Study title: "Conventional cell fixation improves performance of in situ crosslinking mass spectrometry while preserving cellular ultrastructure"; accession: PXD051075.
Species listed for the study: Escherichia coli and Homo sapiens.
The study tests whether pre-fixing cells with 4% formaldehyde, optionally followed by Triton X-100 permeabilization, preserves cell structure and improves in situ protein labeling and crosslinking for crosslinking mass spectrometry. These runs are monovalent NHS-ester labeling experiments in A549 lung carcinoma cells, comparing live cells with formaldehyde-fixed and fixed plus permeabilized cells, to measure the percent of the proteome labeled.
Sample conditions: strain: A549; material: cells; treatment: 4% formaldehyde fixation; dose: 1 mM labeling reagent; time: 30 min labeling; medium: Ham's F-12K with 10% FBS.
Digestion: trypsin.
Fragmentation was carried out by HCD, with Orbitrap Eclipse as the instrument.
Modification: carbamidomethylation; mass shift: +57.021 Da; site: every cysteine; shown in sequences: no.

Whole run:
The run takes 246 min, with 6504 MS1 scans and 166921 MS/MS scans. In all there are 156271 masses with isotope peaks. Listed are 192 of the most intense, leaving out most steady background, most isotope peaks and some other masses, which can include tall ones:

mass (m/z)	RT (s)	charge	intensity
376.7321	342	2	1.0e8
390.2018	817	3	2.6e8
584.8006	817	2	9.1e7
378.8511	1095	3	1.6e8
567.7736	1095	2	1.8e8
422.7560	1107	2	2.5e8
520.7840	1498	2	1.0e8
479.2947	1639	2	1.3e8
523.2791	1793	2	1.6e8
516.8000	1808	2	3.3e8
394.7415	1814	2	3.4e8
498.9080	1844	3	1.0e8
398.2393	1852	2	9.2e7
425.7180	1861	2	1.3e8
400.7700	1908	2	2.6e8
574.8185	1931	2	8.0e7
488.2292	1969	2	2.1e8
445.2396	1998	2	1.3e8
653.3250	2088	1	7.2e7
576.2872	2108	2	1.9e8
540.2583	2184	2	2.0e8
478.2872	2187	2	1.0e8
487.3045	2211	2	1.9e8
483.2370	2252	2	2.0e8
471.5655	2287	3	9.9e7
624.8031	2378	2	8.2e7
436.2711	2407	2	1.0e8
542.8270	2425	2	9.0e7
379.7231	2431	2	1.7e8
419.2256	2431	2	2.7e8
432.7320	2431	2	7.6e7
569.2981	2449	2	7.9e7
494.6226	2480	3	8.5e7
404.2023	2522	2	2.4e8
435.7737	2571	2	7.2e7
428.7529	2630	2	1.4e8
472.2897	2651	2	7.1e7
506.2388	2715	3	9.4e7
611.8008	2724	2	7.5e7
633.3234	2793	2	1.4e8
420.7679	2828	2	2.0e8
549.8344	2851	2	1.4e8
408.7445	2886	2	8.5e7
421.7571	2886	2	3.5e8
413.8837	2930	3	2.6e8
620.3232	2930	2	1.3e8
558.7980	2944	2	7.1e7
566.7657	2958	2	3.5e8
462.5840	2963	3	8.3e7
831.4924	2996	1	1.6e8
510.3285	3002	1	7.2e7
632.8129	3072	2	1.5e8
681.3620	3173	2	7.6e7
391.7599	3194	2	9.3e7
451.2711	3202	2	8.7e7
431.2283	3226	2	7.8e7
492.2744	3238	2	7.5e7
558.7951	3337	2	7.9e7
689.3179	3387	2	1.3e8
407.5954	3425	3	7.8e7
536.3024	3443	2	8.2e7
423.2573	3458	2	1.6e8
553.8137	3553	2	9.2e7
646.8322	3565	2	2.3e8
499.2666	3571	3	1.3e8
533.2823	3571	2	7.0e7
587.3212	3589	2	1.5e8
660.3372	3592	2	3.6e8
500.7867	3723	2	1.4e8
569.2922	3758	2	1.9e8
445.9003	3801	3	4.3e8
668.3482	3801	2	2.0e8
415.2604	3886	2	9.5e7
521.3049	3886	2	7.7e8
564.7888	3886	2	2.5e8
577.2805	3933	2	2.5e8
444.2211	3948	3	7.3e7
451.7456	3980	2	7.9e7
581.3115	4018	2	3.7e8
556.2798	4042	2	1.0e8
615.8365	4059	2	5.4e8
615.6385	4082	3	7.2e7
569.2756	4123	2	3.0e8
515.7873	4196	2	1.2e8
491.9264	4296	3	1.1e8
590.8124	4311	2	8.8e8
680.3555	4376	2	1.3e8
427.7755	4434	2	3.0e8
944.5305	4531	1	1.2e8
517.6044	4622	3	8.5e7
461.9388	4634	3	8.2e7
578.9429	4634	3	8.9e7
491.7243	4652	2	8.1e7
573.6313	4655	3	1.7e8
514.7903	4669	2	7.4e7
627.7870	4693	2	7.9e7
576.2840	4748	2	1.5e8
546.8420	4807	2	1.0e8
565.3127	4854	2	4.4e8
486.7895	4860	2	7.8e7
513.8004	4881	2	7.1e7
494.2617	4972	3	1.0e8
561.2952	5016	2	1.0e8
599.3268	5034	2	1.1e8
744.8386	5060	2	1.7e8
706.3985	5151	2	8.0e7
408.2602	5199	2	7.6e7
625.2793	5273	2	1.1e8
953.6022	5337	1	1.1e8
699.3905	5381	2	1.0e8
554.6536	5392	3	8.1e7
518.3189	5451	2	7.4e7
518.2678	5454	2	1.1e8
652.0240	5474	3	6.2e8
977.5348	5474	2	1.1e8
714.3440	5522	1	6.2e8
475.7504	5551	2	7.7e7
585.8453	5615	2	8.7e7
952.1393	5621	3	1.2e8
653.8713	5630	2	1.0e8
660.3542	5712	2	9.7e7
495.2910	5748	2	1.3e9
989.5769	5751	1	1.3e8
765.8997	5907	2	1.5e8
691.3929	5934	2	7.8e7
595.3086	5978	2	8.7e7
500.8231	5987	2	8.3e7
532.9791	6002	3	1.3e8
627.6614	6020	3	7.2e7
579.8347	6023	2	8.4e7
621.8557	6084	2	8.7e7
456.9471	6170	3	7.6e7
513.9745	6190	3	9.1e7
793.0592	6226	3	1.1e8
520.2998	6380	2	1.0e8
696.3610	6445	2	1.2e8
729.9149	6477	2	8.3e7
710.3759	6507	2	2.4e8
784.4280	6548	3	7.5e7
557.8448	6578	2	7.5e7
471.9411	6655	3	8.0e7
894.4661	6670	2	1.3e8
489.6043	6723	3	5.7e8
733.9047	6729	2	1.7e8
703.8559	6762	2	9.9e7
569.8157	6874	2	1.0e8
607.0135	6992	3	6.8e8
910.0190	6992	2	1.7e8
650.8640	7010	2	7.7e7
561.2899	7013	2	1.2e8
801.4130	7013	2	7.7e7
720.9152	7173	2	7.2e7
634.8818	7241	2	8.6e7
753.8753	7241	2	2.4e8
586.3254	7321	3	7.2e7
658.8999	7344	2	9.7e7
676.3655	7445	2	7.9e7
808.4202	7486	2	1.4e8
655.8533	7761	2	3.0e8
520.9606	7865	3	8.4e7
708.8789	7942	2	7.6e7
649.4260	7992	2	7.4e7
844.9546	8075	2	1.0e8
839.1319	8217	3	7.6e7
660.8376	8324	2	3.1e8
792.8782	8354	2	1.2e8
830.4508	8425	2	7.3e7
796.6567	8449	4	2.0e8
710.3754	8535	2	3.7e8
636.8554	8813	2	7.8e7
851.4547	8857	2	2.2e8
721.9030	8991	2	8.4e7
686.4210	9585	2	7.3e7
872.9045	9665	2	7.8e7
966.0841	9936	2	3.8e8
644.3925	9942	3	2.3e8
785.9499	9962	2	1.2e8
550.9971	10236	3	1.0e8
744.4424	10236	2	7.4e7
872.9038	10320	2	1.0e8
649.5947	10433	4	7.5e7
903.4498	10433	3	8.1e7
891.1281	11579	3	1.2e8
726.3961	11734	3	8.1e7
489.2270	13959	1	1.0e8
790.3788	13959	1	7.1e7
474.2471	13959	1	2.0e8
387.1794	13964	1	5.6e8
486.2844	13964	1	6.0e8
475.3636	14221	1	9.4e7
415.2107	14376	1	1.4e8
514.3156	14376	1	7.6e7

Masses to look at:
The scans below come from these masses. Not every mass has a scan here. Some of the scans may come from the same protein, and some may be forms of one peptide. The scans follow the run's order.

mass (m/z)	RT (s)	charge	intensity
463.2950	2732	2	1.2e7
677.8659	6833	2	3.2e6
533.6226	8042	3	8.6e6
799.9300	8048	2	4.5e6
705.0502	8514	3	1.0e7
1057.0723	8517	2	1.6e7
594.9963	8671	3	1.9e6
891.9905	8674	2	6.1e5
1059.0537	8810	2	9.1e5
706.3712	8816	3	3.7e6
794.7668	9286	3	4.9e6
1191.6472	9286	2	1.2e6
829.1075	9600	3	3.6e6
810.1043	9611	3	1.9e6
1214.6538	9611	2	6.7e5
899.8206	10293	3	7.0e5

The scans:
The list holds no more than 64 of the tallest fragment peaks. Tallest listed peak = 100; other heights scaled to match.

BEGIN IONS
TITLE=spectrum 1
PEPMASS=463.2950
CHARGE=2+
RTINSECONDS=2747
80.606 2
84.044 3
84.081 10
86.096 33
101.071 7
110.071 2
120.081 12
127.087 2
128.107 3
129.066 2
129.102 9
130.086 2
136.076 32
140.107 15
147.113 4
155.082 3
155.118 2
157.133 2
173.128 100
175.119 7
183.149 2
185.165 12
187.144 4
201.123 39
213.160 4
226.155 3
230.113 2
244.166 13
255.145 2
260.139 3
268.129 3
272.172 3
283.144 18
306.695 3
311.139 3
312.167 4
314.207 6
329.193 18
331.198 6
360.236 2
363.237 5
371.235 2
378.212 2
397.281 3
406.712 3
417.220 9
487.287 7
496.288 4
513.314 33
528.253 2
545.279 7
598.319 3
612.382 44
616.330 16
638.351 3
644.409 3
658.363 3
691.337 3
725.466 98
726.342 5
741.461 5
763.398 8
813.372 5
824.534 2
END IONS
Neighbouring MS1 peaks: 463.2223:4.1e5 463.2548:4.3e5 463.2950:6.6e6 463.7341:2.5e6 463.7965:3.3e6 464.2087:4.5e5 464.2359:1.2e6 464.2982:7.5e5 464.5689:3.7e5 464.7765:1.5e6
Interpretation: TVIVK[+56.0262]GPR - fairly high, 90%
Protein: Large ribosomal subunit protein uL6 (RPL9, P32969)
Assignments: y1 175.119, y2 272.172, y3 329.193, y4 513.314, y5 612.382, y5^2+ 306.695, y6 725.466, y6^2+ 363.237, y7 824.534, b2 201.123, b3 314.207, y2-NH3 255.145, y3-NH3 312.167, y4-NH3 496.288, a2 173.128, internal GP-CO 127.087, internal GP 155.082, internal VI-CO 185.165, internal VI 213.160, internal IVK[+56.0262] 397.281, imm(L/I) 86.096

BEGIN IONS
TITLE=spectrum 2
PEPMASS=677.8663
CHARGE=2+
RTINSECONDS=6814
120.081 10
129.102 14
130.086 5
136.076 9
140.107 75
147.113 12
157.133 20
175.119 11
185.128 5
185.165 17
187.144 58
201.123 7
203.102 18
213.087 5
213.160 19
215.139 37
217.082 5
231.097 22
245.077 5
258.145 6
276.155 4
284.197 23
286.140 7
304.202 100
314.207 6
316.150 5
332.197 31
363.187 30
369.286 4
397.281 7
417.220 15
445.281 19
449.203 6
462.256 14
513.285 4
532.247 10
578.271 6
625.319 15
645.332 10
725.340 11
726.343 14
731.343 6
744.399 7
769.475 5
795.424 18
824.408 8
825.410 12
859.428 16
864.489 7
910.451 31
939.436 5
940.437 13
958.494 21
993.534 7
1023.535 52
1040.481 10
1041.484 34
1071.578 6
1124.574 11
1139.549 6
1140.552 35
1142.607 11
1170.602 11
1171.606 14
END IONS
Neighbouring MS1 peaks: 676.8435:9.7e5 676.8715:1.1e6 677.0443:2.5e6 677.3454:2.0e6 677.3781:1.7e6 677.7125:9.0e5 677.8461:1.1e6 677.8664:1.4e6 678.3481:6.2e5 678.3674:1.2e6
Interpretation: K[+56.0262]FLDGIYVSEK - fairly high, 90%
Protein: Large ribosomal subunit protein uL6 (RPL9, P32969)
Assignments: y1 147.113, y2 276.155, y3 363.187, y4 462.256, y5 625.319, y7 795.424, y8 910.451, y9 1023.535, y10 1170.602, b2 332.197, b3 445.281, y1-H2O 129.102, y1-NH3 130.086, y2-H2O 258.145, a1 157.133, a2 304.202, internal LDG 286.140, internal VSE 316.150, internal DGIY 449.203, imm(F) 120.081, imm(Y) 136.076, y10 13C 1171.606

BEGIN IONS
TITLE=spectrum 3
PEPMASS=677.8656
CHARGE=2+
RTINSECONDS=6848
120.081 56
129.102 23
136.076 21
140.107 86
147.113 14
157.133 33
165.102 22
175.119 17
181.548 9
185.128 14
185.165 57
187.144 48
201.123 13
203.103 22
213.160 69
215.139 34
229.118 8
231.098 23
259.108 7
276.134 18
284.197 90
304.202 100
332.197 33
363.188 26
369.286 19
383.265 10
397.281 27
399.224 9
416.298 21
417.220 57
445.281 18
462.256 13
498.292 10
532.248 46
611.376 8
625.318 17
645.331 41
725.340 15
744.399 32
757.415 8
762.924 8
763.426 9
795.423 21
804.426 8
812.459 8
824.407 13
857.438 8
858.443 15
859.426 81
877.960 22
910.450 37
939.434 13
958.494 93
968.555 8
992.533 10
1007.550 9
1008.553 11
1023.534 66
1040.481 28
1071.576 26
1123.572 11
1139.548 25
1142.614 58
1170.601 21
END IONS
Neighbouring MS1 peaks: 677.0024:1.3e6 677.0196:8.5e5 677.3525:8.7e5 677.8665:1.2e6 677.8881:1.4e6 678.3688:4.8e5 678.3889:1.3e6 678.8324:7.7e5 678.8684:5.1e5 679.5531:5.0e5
The same precursor as scan 2. The peaks in common include that scan's y1, y3, y4, y5, y7, y8, y9 and y10.
Interpretation: K[+56.0262]FLDGIYVSEK - fairly high, 90%
Protein: Large ribosomal subunit protein uL6 (RPL9, P32969)
Assignments: y1 147.113, y3 363.188, y4 462.256, y5 625.318, y7 795.423, y8 910.450, y9 1023.534, y10 1170.601, b2 332.197, b3 445.281, y1-H2O 129.102, a1 157.133, a2 304.202, internal LDGI 399.224, imm(F) 120.081, imm(Y) 136.076

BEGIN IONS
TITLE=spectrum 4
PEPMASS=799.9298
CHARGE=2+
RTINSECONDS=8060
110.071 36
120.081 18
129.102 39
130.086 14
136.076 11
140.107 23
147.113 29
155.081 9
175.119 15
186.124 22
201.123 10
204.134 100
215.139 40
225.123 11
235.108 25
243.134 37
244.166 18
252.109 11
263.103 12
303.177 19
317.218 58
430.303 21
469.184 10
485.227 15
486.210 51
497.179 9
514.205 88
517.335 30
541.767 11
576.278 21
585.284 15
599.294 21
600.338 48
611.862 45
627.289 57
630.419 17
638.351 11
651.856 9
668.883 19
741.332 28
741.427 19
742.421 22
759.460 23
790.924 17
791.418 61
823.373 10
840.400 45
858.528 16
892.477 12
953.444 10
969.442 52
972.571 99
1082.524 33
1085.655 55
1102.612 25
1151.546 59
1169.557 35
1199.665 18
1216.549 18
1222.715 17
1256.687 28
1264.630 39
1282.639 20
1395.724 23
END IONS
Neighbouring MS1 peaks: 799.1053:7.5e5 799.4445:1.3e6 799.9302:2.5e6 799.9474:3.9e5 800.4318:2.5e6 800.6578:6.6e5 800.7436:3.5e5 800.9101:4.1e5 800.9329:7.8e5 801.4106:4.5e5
Interpretation: DFNHINVELSLLGK - high, 99%
Protein: Large ribosomal subunit protein uL6 (RPL9, P32969)
Assignments: y1 147.113, y2 204.134, y3 317.218, y4 430.303, y5 517.335, y6 630.419, y7 759.460, y8 858.528, y9 972.571, y10 1085.655, y11 1222.715, y11^2+ 611.862, y12^2+ 668.883, y13^2+ 742.421, b2 263.103, b4 514.205, b5 627.289, b6 741.332, b7 840.400, b8 969.442, b8^2+ 485.227, b9 1082.524, b9^2+ 541.767, b10 1169.557, b10^2+ 585.284, b11 1282.639, b12 1395.724, y1-H2O 129.102, y1-NH3 130.086, y2-H2O 186.124, b4-NH3 497.179, b7-NH3 823.373, b10-H2O 1151.546, b10-H2O^2+ 576.278, b11-H2O 1264.630, a2 235.108, a4 486.210, a5 599.294, p-H2O^2+ 790.924, p-NH3^2+ 791.418, internal LS 201.123, internal EL-CO 215.139, internal EL-H2O 225.123, internal EL 243.134, internal NH 252.109, imm(H) 110.071, imm(F) 120.081

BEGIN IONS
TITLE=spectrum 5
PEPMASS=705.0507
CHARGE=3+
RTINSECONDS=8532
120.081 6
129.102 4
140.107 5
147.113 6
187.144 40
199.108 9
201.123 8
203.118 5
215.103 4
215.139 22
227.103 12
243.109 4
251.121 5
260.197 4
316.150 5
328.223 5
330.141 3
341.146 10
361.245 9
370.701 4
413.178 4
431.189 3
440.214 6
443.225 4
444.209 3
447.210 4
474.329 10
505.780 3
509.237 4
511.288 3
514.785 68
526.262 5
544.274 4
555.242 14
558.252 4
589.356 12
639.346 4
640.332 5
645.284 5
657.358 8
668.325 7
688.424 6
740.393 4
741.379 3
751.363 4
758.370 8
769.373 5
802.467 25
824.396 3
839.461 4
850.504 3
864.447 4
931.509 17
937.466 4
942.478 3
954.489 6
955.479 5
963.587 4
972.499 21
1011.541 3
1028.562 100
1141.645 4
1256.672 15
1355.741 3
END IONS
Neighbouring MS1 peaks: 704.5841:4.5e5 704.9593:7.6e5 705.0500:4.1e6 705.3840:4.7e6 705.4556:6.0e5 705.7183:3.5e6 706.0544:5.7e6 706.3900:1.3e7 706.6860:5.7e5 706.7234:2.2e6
Interpretation: TILSNQTVDIPENVDITLK - high, 99%
Protein: Large ribosomal subunit protein uL6 (RPL9, P32969)
Assignments: y1 147.113, y2 260.197, y3 361.245, y4 474.329, y5 589.356, y6 688.424, y7 802.467, y8 931.509, y9 1028.562, y9^2+ 514.785, y10 1141.645, y11 1256.672, y12 1355.741, b2 215.139, b3 328.223, b6 657.358, b9 972.499, y1-H2O 129.102, y9-NH3 1011.541, y9-H2O^2+ 505.780, b5-H2O 511.288, b6-H2O 639.346, b6-NH3 640.332, b7-H2O 740.393, b7-NH3 741.379, b8-H2O 839.461, b9-H2O 954.489, b9-NH3 955.479, a2 187.144, internal PE-CO 199.108, internal LS 201.123, internal VD 215.103, internal PE 227.103, internal NQ 243.109, internal TVD 316.150, internal SNQ 330.141, internal PEN 341.146, internal SNQT 431.189, internal PENV 440.214, internal LSNQ 443.225, internal QTVD 444.209, internal PENVD 555.242, internal PENVDI 668.325

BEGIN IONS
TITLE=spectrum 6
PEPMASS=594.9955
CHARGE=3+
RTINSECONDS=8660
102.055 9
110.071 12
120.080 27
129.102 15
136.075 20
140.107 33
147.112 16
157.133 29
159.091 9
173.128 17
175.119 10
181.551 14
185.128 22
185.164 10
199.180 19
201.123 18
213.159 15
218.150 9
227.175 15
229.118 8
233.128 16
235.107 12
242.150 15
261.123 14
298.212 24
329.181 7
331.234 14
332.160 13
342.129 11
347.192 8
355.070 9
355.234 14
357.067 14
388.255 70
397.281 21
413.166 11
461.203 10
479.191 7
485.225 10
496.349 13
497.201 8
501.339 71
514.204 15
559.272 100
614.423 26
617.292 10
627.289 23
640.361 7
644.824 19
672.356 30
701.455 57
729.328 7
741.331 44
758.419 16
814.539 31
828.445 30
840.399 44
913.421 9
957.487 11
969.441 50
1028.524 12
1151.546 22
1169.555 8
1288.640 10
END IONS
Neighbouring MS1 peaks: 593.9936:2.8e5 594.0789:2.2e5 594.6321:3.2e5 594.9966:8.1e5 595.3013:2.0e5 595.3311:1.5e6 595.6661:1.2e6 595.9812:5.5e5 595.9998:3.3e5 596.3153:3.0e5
Against scan 4, the neutral mass is about 184.12 Da heavier. The peaks in common include that scan's b4, b5, b6, b7, b8, b8^2+, b10 and y1. Moved by the same mass: that scan's y2 to 388.255 (y3 here), y3 to 501.339 (y4 here), y4 to 614.423 (y5 here), y5 to 701.455 (y6 here), y6 to 814.539 (y7 here).
Interpretation: DFNHINVELSLLGK[+56.0262]K - fairly high, 90%
Protein: Large ribosomal subunit protein uL6 (RPL9, P32969)
Assignments: y1 147.112, y2 331.234, y3 388.255, y4 501.339, y5 614.423, y6 701.455, y7 814.539, b4 514.204, b5 627.289, b6 741.331, b7 840.399, b8 969.441, b8^2+ 485.225, b10 1169.555, y1-H2O 129.102, b10-H2O 1151.546, a2 235.107, internal LS-CO 173.128, internal LL-CO 199.180, internal LS 201.123, internal LL 227.175, internal VE 229.118, internal GK[+56.0262] 242.150, internal LGK[+56.0262] 355.234, imm(E) 102.055, imm(H) 110.071, imm(F) 120.080

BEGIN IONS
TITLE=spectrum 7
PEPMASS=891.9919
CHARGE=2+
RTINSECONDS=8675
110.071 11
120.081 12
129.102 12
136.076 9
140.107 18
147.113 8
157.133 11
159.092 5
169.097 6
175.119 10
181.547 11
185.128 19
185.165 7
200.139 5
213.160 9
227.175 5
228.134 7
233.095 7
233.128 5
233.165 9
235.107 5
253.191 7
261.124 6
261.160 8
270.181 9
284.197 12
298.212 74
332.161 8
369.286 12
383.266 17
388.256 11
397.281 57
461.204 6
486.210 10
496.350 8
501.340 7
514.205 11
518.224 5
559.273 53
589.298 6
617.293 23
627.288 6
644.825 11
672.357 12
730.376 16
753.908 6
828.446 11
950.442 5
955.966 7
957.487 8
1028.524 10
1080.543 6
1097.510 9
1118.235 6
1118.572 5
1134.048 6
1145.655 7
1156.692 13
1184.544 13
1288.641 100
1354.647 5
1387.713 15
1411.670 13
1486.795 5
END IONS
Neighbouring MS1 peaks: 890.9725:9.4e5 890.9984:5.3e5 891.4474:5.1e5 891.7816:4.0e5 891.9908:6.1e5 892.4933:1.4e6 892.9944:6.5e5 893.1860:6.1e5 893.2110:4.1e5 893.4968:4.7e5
Interpretation: DFNHINVELSLLGK[+56.0262]K - very low, 35%
Protein: Large ribosomal subunit protein uL6 (RPL9, P32969), if the peptide is right
Assignments: y1 147.113, y3 388.256, y4 501.340, y10 1156.692, b4 514.205, b5 627.288, y1-H2O 129.102, a2 235.107, a4 486.210, imm(H) 110.071, imm(F) 120.081

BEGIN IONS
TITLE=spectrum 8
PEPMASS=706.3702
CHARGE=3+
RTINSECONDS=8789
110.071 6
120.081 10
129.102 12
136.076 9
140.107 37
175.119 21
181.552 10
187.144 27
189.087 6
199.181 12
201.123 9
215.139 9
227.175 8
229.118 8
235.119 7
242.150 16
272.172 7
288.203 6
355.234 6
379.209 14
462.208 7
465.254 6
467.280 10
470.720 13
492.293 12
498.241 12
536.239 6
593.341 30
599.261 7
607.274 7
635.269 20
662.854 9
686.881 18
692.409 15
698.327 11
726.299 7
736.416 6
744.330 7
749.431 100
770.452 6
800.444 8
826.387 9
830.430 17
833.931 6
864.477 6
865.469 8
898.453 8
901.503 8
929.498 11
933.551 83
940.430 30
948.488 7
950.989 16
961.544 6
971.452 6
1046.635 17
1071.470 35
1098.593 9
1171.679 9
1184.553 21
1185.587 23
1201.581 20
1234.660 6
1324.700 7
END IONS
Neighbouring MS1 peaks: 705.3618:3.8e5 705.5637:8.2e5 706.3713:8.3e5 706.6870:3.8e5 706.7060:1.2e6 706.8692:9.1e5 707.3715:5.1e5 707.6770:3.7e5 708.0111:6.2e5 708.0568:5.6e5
Interpretation: TICSHVQNMIK[+56.0262]GVTLGFR - fairly high, 90%
Protein: Large ribosomal subunit protein uL6 (RPL9, P32969)
Assignments: y1 175.119, y3 379.209, y4 492.293, y5 593.341, y6 692.409, y7 749.431, y8 933.551, y8^2+ 467.280, y9 1046.635, b2 215.139, b5 599.261, b6 698.327, b7 826.387, b8 940.430, b8^2+ 470.720, b9 1071.470, b9^2+ 536.239, b10 1184.553, a2 187.144, internal VT 201.123, internal K[+56.0262]G 242.150, internal IK[+56.0262]G 355.234, imm(H) 110.071, imm(F) 120.081

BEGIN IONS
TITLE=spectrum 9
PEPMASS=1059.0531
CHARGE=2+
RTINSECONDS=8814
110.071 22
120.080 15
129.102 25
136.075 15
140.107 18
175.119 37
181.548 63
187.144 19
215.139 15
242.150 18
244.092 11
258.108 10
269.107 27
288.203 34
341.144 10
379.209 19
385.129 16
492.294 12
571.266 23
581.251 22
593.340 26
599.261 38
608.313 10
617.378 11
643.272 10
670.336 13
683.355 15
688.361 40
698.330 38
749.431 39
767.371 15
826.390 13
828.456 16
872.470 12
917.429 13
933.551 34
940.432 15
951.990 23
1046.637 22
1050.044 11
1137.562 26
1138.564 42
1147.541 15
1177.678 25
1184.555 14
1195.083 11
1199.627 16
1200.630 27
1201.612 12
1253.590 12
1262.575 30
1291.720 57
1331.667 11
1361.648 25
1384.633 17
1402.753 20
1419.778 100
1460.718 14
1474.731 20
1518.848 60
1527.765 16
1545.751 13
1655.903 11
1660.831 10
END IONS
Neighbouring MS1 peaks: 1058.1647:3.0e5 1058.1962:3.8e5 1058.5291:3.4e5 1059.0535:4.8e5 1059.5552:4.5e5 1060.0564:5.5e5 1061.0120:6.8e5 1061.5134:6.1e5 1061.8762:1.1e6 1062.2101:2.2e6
The same neutral mass as scan 8, in a different charge state and at about the same time. Shared peaks include that scan's b10, y1, y3, y4, y5, y7, y8 and y9.
Interpretation: TICSHVQNMIK[+56.0262]GVTLGFR - fairly high, 90%
Protein: Large ribosomal subunit protein uL6 (RPL9, P32969)
Assignments: y1 175.119, y3 379.209, y4 492.294, y5 593.340, y7 749.431, y8 933.551, y9 1046.637, y10 1177.678, y11 1291.720, y12 1419.778, y13 1518.848, y14 1655.903, y14^2+ 828.456, y16^2+ 951.990, b2 215.139, b5 599.261, b6 698.330, b7 826.390, b8 940.432, b10 1184.555, y12-NH3 1402.753, b5-H2O 581.251, a2 187.144, a5 571.266, a6 670.336, p-H2O^2+ 1050.044, internal K[+56.0262]G 242.150, internal CSH 385.129, imm(H) 110.071, imm(F) 120.080

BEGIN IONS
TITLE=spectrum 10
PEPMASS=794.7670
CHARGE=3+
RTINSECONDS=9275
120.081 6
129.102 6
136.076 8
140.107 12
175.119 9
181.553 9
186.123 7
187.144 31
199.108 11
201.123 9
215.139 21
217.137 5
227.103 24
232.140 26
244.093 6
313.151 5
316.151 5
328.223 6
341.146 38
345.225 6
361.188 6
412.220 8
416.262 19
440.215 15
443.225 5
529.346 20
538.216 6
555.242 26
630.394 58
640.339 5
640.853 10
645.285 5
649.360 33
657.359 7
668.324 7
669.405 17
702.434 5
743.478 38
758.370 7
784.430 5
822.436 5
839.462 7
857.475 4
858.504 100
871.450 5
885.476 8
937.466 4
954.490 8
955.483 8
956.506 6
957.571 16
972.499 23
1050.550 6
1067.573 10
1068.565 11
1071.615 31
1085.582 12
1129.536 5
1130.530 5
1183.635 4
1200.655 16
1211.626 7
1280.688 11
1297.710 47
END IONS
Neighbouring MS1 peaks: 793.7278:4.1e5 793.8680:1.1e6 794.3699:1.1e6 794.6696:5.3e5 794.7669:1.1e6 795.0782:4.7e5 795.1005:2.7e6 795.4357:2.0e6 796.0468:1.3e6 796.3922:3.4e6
Compared with scan 5, the neutral mass is about 269.15 Da heavier. Recurring here: that scan's b2, b3, b6 and b9. Shifted by that mass: scan 5's y1 to 416.262 (y3 here), y2 to 529.346 (y4 here), y3 to 630.394 (y5 here), y4 to 743.478 (y6 here), y5 to 858.504 (y7 here).
Interpretation: TILSNQTVDIPENVDITLK[+56.0262]GR - fairly high, 90%
Protein: Large ribosomal subunit protein uL6 (RPL9, P32969)
Assignments: y1 175.119, y2 232.140, y3 416.262, y4 529.346, y5 630.394, y6 743.478, y7 858.504, y8 957.571, y9 1071.615, y10 1200.655, y11 1297.710, y11^2+ 649.360, b2 215.139, b3 328.223, b6 657.359, b8 857.475, b9 972.499, b10 1085.582, y10-NH3 1183.635, y11-NH3 1280.688, b8-H2O 839.462, b9-H2O 954.490, b10-H2O 1067.573, b10-NH3 1068.565, a2 187.144, internal PE-CO 199.108, internal LS 201.123, internal PE 227.103, internal EN 244.093, internal TVD 316.151, internal PEN 341.146, internal PENV 440.215, internal LSNQ 443.225, internal PENVD 555.242, internal PENVDI 668.324

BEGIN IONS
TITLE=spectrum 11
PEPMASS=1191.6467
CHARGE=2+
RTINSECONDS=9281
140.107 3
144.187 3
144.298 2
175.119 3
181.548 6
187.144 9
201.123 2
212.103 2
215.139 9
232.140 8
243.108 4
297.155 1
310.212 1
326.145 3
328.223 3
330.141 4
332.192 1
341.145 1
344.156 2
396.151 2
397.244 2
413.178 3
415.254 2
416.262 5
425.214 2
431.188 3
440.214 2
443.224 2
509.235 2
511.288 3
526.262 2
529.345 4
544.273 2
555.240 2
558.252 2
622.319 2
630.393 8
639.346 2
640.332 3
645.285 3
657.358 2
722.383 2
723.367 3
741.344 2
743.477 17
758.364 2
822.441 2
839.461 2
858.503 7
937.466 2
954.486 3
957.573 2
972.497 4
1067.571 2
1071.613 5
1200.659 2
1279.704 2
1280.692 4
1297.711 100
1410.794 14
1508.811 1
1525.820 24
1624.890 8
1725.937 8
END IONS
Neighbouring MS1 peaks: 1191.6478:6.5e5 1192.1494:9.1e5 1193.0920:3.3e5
Same neutral mass as scan 10, at another charge and at about the same time. The peaks in common include that scan's y4, y5, y6, y7, y8, y9, y10 and y11.
Interpretation: TILSNQTVDIPENVDITLK[+56.0262]GR - fairly high, 90%
Protein: Large ribosomal subunit protein uL6 (RPL9, P32969)
Assignments: y1 175.119, y2 232.140, y3 416.262, y4 529.345, y5 630.393, y6 743.477, y7 858.503, y8 957.573, y9 1071.613, y10 1200.659, y11 1297.711, y12 1410.794, y13 1525.820, y14 1624.890, y15 1725.937, b2 215.139, b3 328.223, b4 415.254, b6 657.358, b9 972.497, y11-H2O 1279.704, y11-NH3 1280.692, b3-H2O 310.212, b4-H2O 397.244, b5-H2O 511.288, b6-H2O 639.346, b6-NH3 640.332, b8-H2O 839.461, b9-H2O 954.486, b10-H2O 1067.571, a2 187.144, internal LS 201.123, internal NQ 243.108, internal NQT-H2O 326.145, internal SNQ 330.141, internal PEN 341.145, internal NQT 344.156, internal SNQT 431.188, internal PENV 440.214, internal LSNQ 443.224, internal PENVD 555.240

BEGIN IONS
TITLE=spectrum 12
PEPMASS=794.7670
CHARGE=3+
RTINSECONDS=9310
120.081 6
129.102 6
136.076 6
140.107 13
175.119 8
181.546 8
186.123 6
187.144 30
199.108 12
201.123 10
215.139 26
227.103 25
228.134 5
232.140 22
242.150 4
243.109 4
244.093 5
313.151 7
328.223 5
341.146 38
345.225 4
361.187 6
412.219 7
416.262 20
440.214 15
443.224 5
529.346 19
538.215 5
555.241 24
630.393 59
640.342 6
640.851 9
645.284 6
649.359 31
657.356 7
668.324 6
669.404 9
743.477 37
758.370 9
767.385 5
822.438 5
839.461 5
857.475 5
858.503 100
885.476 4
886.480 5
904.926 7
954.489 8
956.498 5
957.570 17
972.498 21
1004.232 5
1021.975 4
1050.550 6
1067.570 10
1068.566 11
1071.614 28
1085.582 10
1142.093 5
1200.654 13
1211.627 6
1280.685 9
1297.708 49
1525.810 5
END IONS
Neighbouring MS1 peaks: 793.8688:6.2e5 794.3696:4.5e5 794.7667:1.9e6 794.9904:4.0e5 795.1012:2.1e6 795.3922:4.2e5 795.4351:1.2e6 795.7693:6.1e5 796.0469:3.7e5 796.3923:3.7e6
The same precursor as scan 10. Recurring here: scan 10's y5, y6, y7, y8, y9, y10, y11 and y11^2+.
Interpretation: TILSNQTVDIPENVDITLK[+56.0262]GR - fairly high, 90%
Protein: Large ribosomal subunit protein uL6 (RPL9, P32969)
Assignments: y1 175.119, y2 232.140, y3 416.262, y4 529.346, y5 630.393, y6 743.477, y7 858.503, y8 957.570, y9 1071.614, y10 1200.654, y11 1297.708, y11^2+ 649.359, y13 1525.810, b2 215.139, b3 328.223, b6 657.356, b8 857.475, b9 972.498, b10 1085.582, y11-NH3 1280.685, y11-NH3^2+ 640.851, b8-H2O 839.461, b9-H2O 954.489, b10-H2O 1067.570, b10-NH3 1068.566, a2 187.144, internal PE-CO 199.108, internal LS 201.123, internal PE 227.103, internal K[+56.0262]G 242.150, internal NQ 243.109, internal EN 244.093, internal PEN 341.146, internal PENV 440.214, internal LSNQ 443.224, internal PENVD 555.241, internal PENVDI 668.324

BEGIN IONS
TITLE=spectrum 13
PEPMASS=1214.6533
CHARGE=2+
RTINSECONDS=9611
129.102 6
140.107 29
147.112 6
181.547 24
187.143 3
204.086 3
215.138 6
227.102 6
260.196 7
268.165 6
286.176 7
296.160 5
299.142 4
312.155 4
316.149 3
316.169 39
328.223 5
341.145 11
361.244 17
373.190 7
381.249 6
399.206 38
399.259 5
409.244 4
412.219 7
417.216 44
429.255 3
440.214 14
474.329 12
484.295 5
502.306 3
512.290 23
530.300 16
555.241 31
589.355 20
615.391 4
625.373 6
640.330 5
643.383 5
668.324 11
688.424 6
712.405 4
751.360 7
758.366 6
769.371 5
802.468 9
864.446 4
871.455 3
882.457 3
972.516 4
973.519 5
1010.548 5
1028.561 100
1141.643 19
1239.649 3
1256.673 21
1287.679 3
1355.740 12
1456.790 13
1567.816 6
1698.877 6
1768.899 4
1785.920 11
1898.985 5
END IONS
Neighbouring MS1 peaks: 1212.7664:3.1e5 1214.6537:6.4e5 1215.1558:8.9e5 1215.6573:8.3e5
Relative to scan 5, the neutral mass is about 315.16 Da heavier. Recurring here: that scan's y4, y5, y6, y7, y9, y10, y11 and y12. Shifted by that mass: that scan's b2 to 530.300 (b4 here), b3 to 643.383 (b5 here), b6 to 972.516 (b8 here).
Interpretation: MK[+56.0262]TILSNQTVDIPENVDITLK - fairly high, 90%
Protein: Large ribosomal subunit protein uL6 (RPL9, P32969)
Assignments: y1 147.112, y2 260.196, y3 361.244, y4 474.329, y5 589.355, y6 688.424, y7 802.468, y9 1028.561, y10 1141.643, y11 1256.673, y12 1355.740, y13 1456.790, y15 1698.877, y16 1785.920, b2 316.169, b3 417.216, b4 530.300, b5 643.383, b8 972.516, y1-H2O 129.102, y9-H2O 1010.548, y11-NH3 1239.649, y14-NH3 1567.816, y16-NH3 1768.899, b2-NH3 299.142, b3-H2O 399.206, b4-H2O 512.290, b5-H2O 625.373, b6-H2O 712.405, a4 502.306, a5 615.391, internal TI-CO 187.143, internal TI 215.138, internal PE 227.102, internal K[+56.0262]T-H2O 268.165, internal K[+56.0262]T 286.176, internal TVD 316.149, internal TIL 328.223, internal PEN 341.145, internal K[+56.0262]TI-H2O 381.249, internal K[+56.0262]TI 399.259, internal PENV 440.214, internal PENVD 555.241, internal PENVDI 668.324, b8 13C 973.519

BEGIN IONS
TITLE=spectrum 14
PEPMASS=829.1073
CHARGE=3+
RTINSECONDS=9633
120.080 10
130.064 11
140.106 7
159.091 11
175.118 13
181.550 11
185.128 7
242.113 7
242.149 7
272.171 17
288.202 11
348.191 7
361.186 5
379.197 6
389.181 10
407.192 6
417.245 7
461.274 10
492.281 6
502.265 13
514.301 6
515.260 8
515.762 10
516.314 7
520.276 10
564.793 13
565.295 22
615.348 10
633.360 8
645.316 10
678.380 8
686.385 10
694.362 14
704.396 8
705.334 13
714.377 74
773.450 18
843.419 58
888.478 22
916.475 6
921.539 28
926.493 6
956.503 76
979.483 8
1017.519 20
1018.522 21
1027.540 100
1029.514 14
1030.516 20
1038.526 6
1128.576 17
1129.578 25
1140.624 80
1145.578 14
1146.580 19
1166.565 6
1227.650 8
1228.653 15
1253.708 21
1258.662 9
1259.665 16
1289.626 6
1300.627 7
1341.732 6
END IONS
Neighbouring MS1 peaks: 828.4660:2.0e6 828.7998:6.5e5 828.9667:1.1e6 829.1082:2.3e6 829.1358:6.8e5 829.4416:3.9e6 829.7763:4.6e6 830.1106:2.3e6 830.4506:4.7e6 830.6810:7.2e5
Interpretation: SVYAHFPINVVIQEN[+0.9840]GSLVEIR - high, 99%
Protein: Large ribosomal subunit protein uL6 (RPL9, P32969)
Assignments: y1 175.118, y2 288.202, y3 417.245, y4 516.314, y7 773.450, y8 888.478, y9 1017.519, y10 1145.578, y11 1258.662, b6 705.334, b9 1029.514, b9^2+ 515.260, b10 1128.576, b10^2+ 564.793, b11 1227.650, imm(F) 120.080, b9^2+ 13C 515.762, y9 13C 1018.522, y10 13C 1146.580

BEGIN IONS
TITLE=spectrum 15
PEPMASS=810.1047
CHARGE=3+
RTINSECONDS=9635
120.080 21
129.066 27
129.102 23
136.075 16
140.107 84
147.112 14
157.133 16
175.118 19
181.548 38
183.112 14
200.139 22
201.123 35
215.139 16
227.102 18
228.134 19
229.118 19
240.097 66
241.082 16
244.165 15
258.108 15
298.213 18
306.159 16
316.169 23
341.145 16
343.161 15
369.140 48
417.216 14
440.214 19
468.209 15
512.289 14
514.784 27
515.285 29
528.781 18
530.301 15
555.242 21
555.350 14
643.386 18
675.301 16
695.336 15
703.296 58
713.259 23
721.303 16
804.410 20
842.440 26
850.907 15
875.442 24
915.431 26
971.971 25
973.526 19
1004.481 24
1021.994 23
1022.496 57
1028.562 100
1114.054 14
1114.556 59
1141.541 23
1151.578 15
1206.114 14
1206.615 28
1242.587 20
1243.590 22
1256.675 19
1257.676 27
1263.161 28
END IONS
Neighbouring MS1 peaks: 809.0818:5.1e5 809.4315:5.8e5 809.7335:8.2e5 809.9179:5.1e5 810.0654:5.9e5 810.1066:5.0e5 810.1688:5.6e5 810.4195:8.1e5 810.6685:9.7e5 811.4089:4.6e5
Interpretation: MK[+56.0262]TILSNQTVDIPENVDITLK - low, 40%
Protein: Large ribosomal subunit protein uL6 (RPL9, P32969), if the peptide is right
Assignments: y1 147.112, y9 1028.562, y9^2+ 514.784, y11 1256.675, b2 316.169, b3 417.216, b4 530.301, b5 643.386, y1-H2O 129.102, b4-H2O 512.289, y9^2+ 13C 515.285, y11 13C 1257.676

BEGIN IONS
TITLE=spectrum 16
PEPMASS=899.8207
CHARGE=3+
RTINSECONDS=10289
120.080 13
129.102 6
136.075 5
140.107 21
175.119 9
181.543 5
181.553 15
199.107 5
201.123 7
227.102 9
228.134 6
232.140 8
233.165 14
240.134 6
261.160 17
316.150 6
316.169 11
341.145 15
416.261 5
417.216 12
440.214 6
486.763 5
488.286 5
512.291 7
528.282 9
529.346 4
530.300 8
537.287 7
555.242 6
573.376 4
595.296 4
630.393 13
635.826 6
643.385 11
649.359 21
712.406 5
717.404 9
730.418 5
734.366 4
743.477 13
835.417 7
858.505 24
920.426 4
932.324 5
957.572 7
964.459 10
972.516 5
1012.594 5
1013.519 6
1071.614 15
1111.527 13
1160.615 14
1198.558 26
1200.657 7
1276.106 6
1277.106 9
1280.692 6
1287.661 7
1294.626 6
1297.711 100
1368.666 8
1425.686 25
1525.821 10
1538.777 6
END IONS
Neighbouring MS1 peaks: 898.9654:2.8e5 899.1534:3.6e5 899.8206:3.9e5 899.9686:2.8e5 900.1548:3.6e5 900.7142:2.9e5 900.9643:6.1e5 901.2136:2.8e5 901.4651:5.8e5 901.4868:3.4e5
Compared with scan 13, the neutral mass is about 269.15 Da heavier. Recurring here: scan 13's b2, b3, b4, b5 and b8. Moved by the same mass: scan 13's y1 to 416.261 (y3 here), y2 to 529.346 (y4 here), y3 to 630.393 (y5 here), y4 to 743.477 (y6 here), y5 to 858.505 (y7 here).
Interpretation: MK[+56.0262]TILSNQTVDIPENVDITLK[+56.0262]GR - fairly high, 90%
Protein: Large ribosomal subunit protein uL6 (RPL9, P32969)
Assignments: y1 175.119, y2 232.140, y3 416.261, y4 529.346, y5 630.393, y6 743.477, y7 858.505, y8 957.572, y9 1071.614, y10 1200.657, y11 1297.711, y11^2+ 649.359, y13 1525.821, b2 316.169, b3 417.216, b4 530.300, b5 643.385, b6 730.418, b8 972.516, b8^2+ 486.763, b9^2+ 537.287, b11 1287.661, y11-NH3 1280.692, b4-H2O 512.291, b6-H2O 712.406, b9-H2O^2+ 528.282, b11-NH3^2+ 635.826, internal PE-CO 199.107, internal LS 201.123, internal PE 227.102, internal TVD 316.150, internal PEN 341.145, internal PENV 440.214, internal PENVD 555.242

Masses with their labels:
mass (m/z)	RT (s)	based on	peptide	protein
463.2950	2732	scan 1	TVIVK[+56.0262]GPR	RPL9
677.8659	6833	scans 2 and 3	K[+56.0262]FLDGIYVSEK	RPL9
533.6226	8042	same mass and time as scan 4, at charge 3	DFNHINVELSLLGK	RPL9
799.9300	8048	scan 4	DFNHINVELSLLGK	RPL9
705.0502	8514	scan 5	TILSNQTVDIPENVDITLK	RPL9
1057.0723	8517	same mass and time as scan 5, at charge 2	TILSNQTVDIPENVDITLK	RPL9
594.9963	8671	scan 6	DFNHINVELSLLGK[+56.0262]K	RPL9
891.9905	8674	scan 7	DFNHINVELSLLGK[+56.0262]K (only a guess)	RPL9, if the peptide is right
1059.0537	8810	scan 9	TICSHVQNMIK[+56.0262]GVTLGFR	RPL9
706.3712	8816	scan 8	TICSHVQNMIK[+56.0262]GVTLGFR	RPL9
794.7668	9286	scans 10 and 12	TILSNQTVDIPENVDITLK[+56.0262]GR	RPL9
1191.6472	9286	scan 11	TILSNQTVDIPENVDITLK[+56.0262]GR	RPL9
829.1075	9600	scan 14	SVYAHFPINVVIQEN[+0.9840]GSLVEIR	RPL9
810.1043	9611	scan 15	MK[+56.0262]TILSNQTVDIPENVDITLK (only a guess)	RPL9, if the peptide is right
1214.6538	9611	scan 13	MK[+56.0262]TILSNQTVDIPENVDITLK	RPL9
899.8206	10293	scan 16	MK[+56.0262]TILSNQTVDIPENVDITLK[+56.0262]GR	RPL9

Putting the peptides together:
- Scans 1, 2, 3, 4, 5, 6, 8, 9, 10, 11, 12, 13, 14 and 16: 10 peptides of Large ribosomal subunit protein uL6 (RPL9, P32969). These scans cover residues 1-31, 37-51, 72-89, 94-115 and 174-184 of its 192 residues. Scans 7 and 15 may belong here too.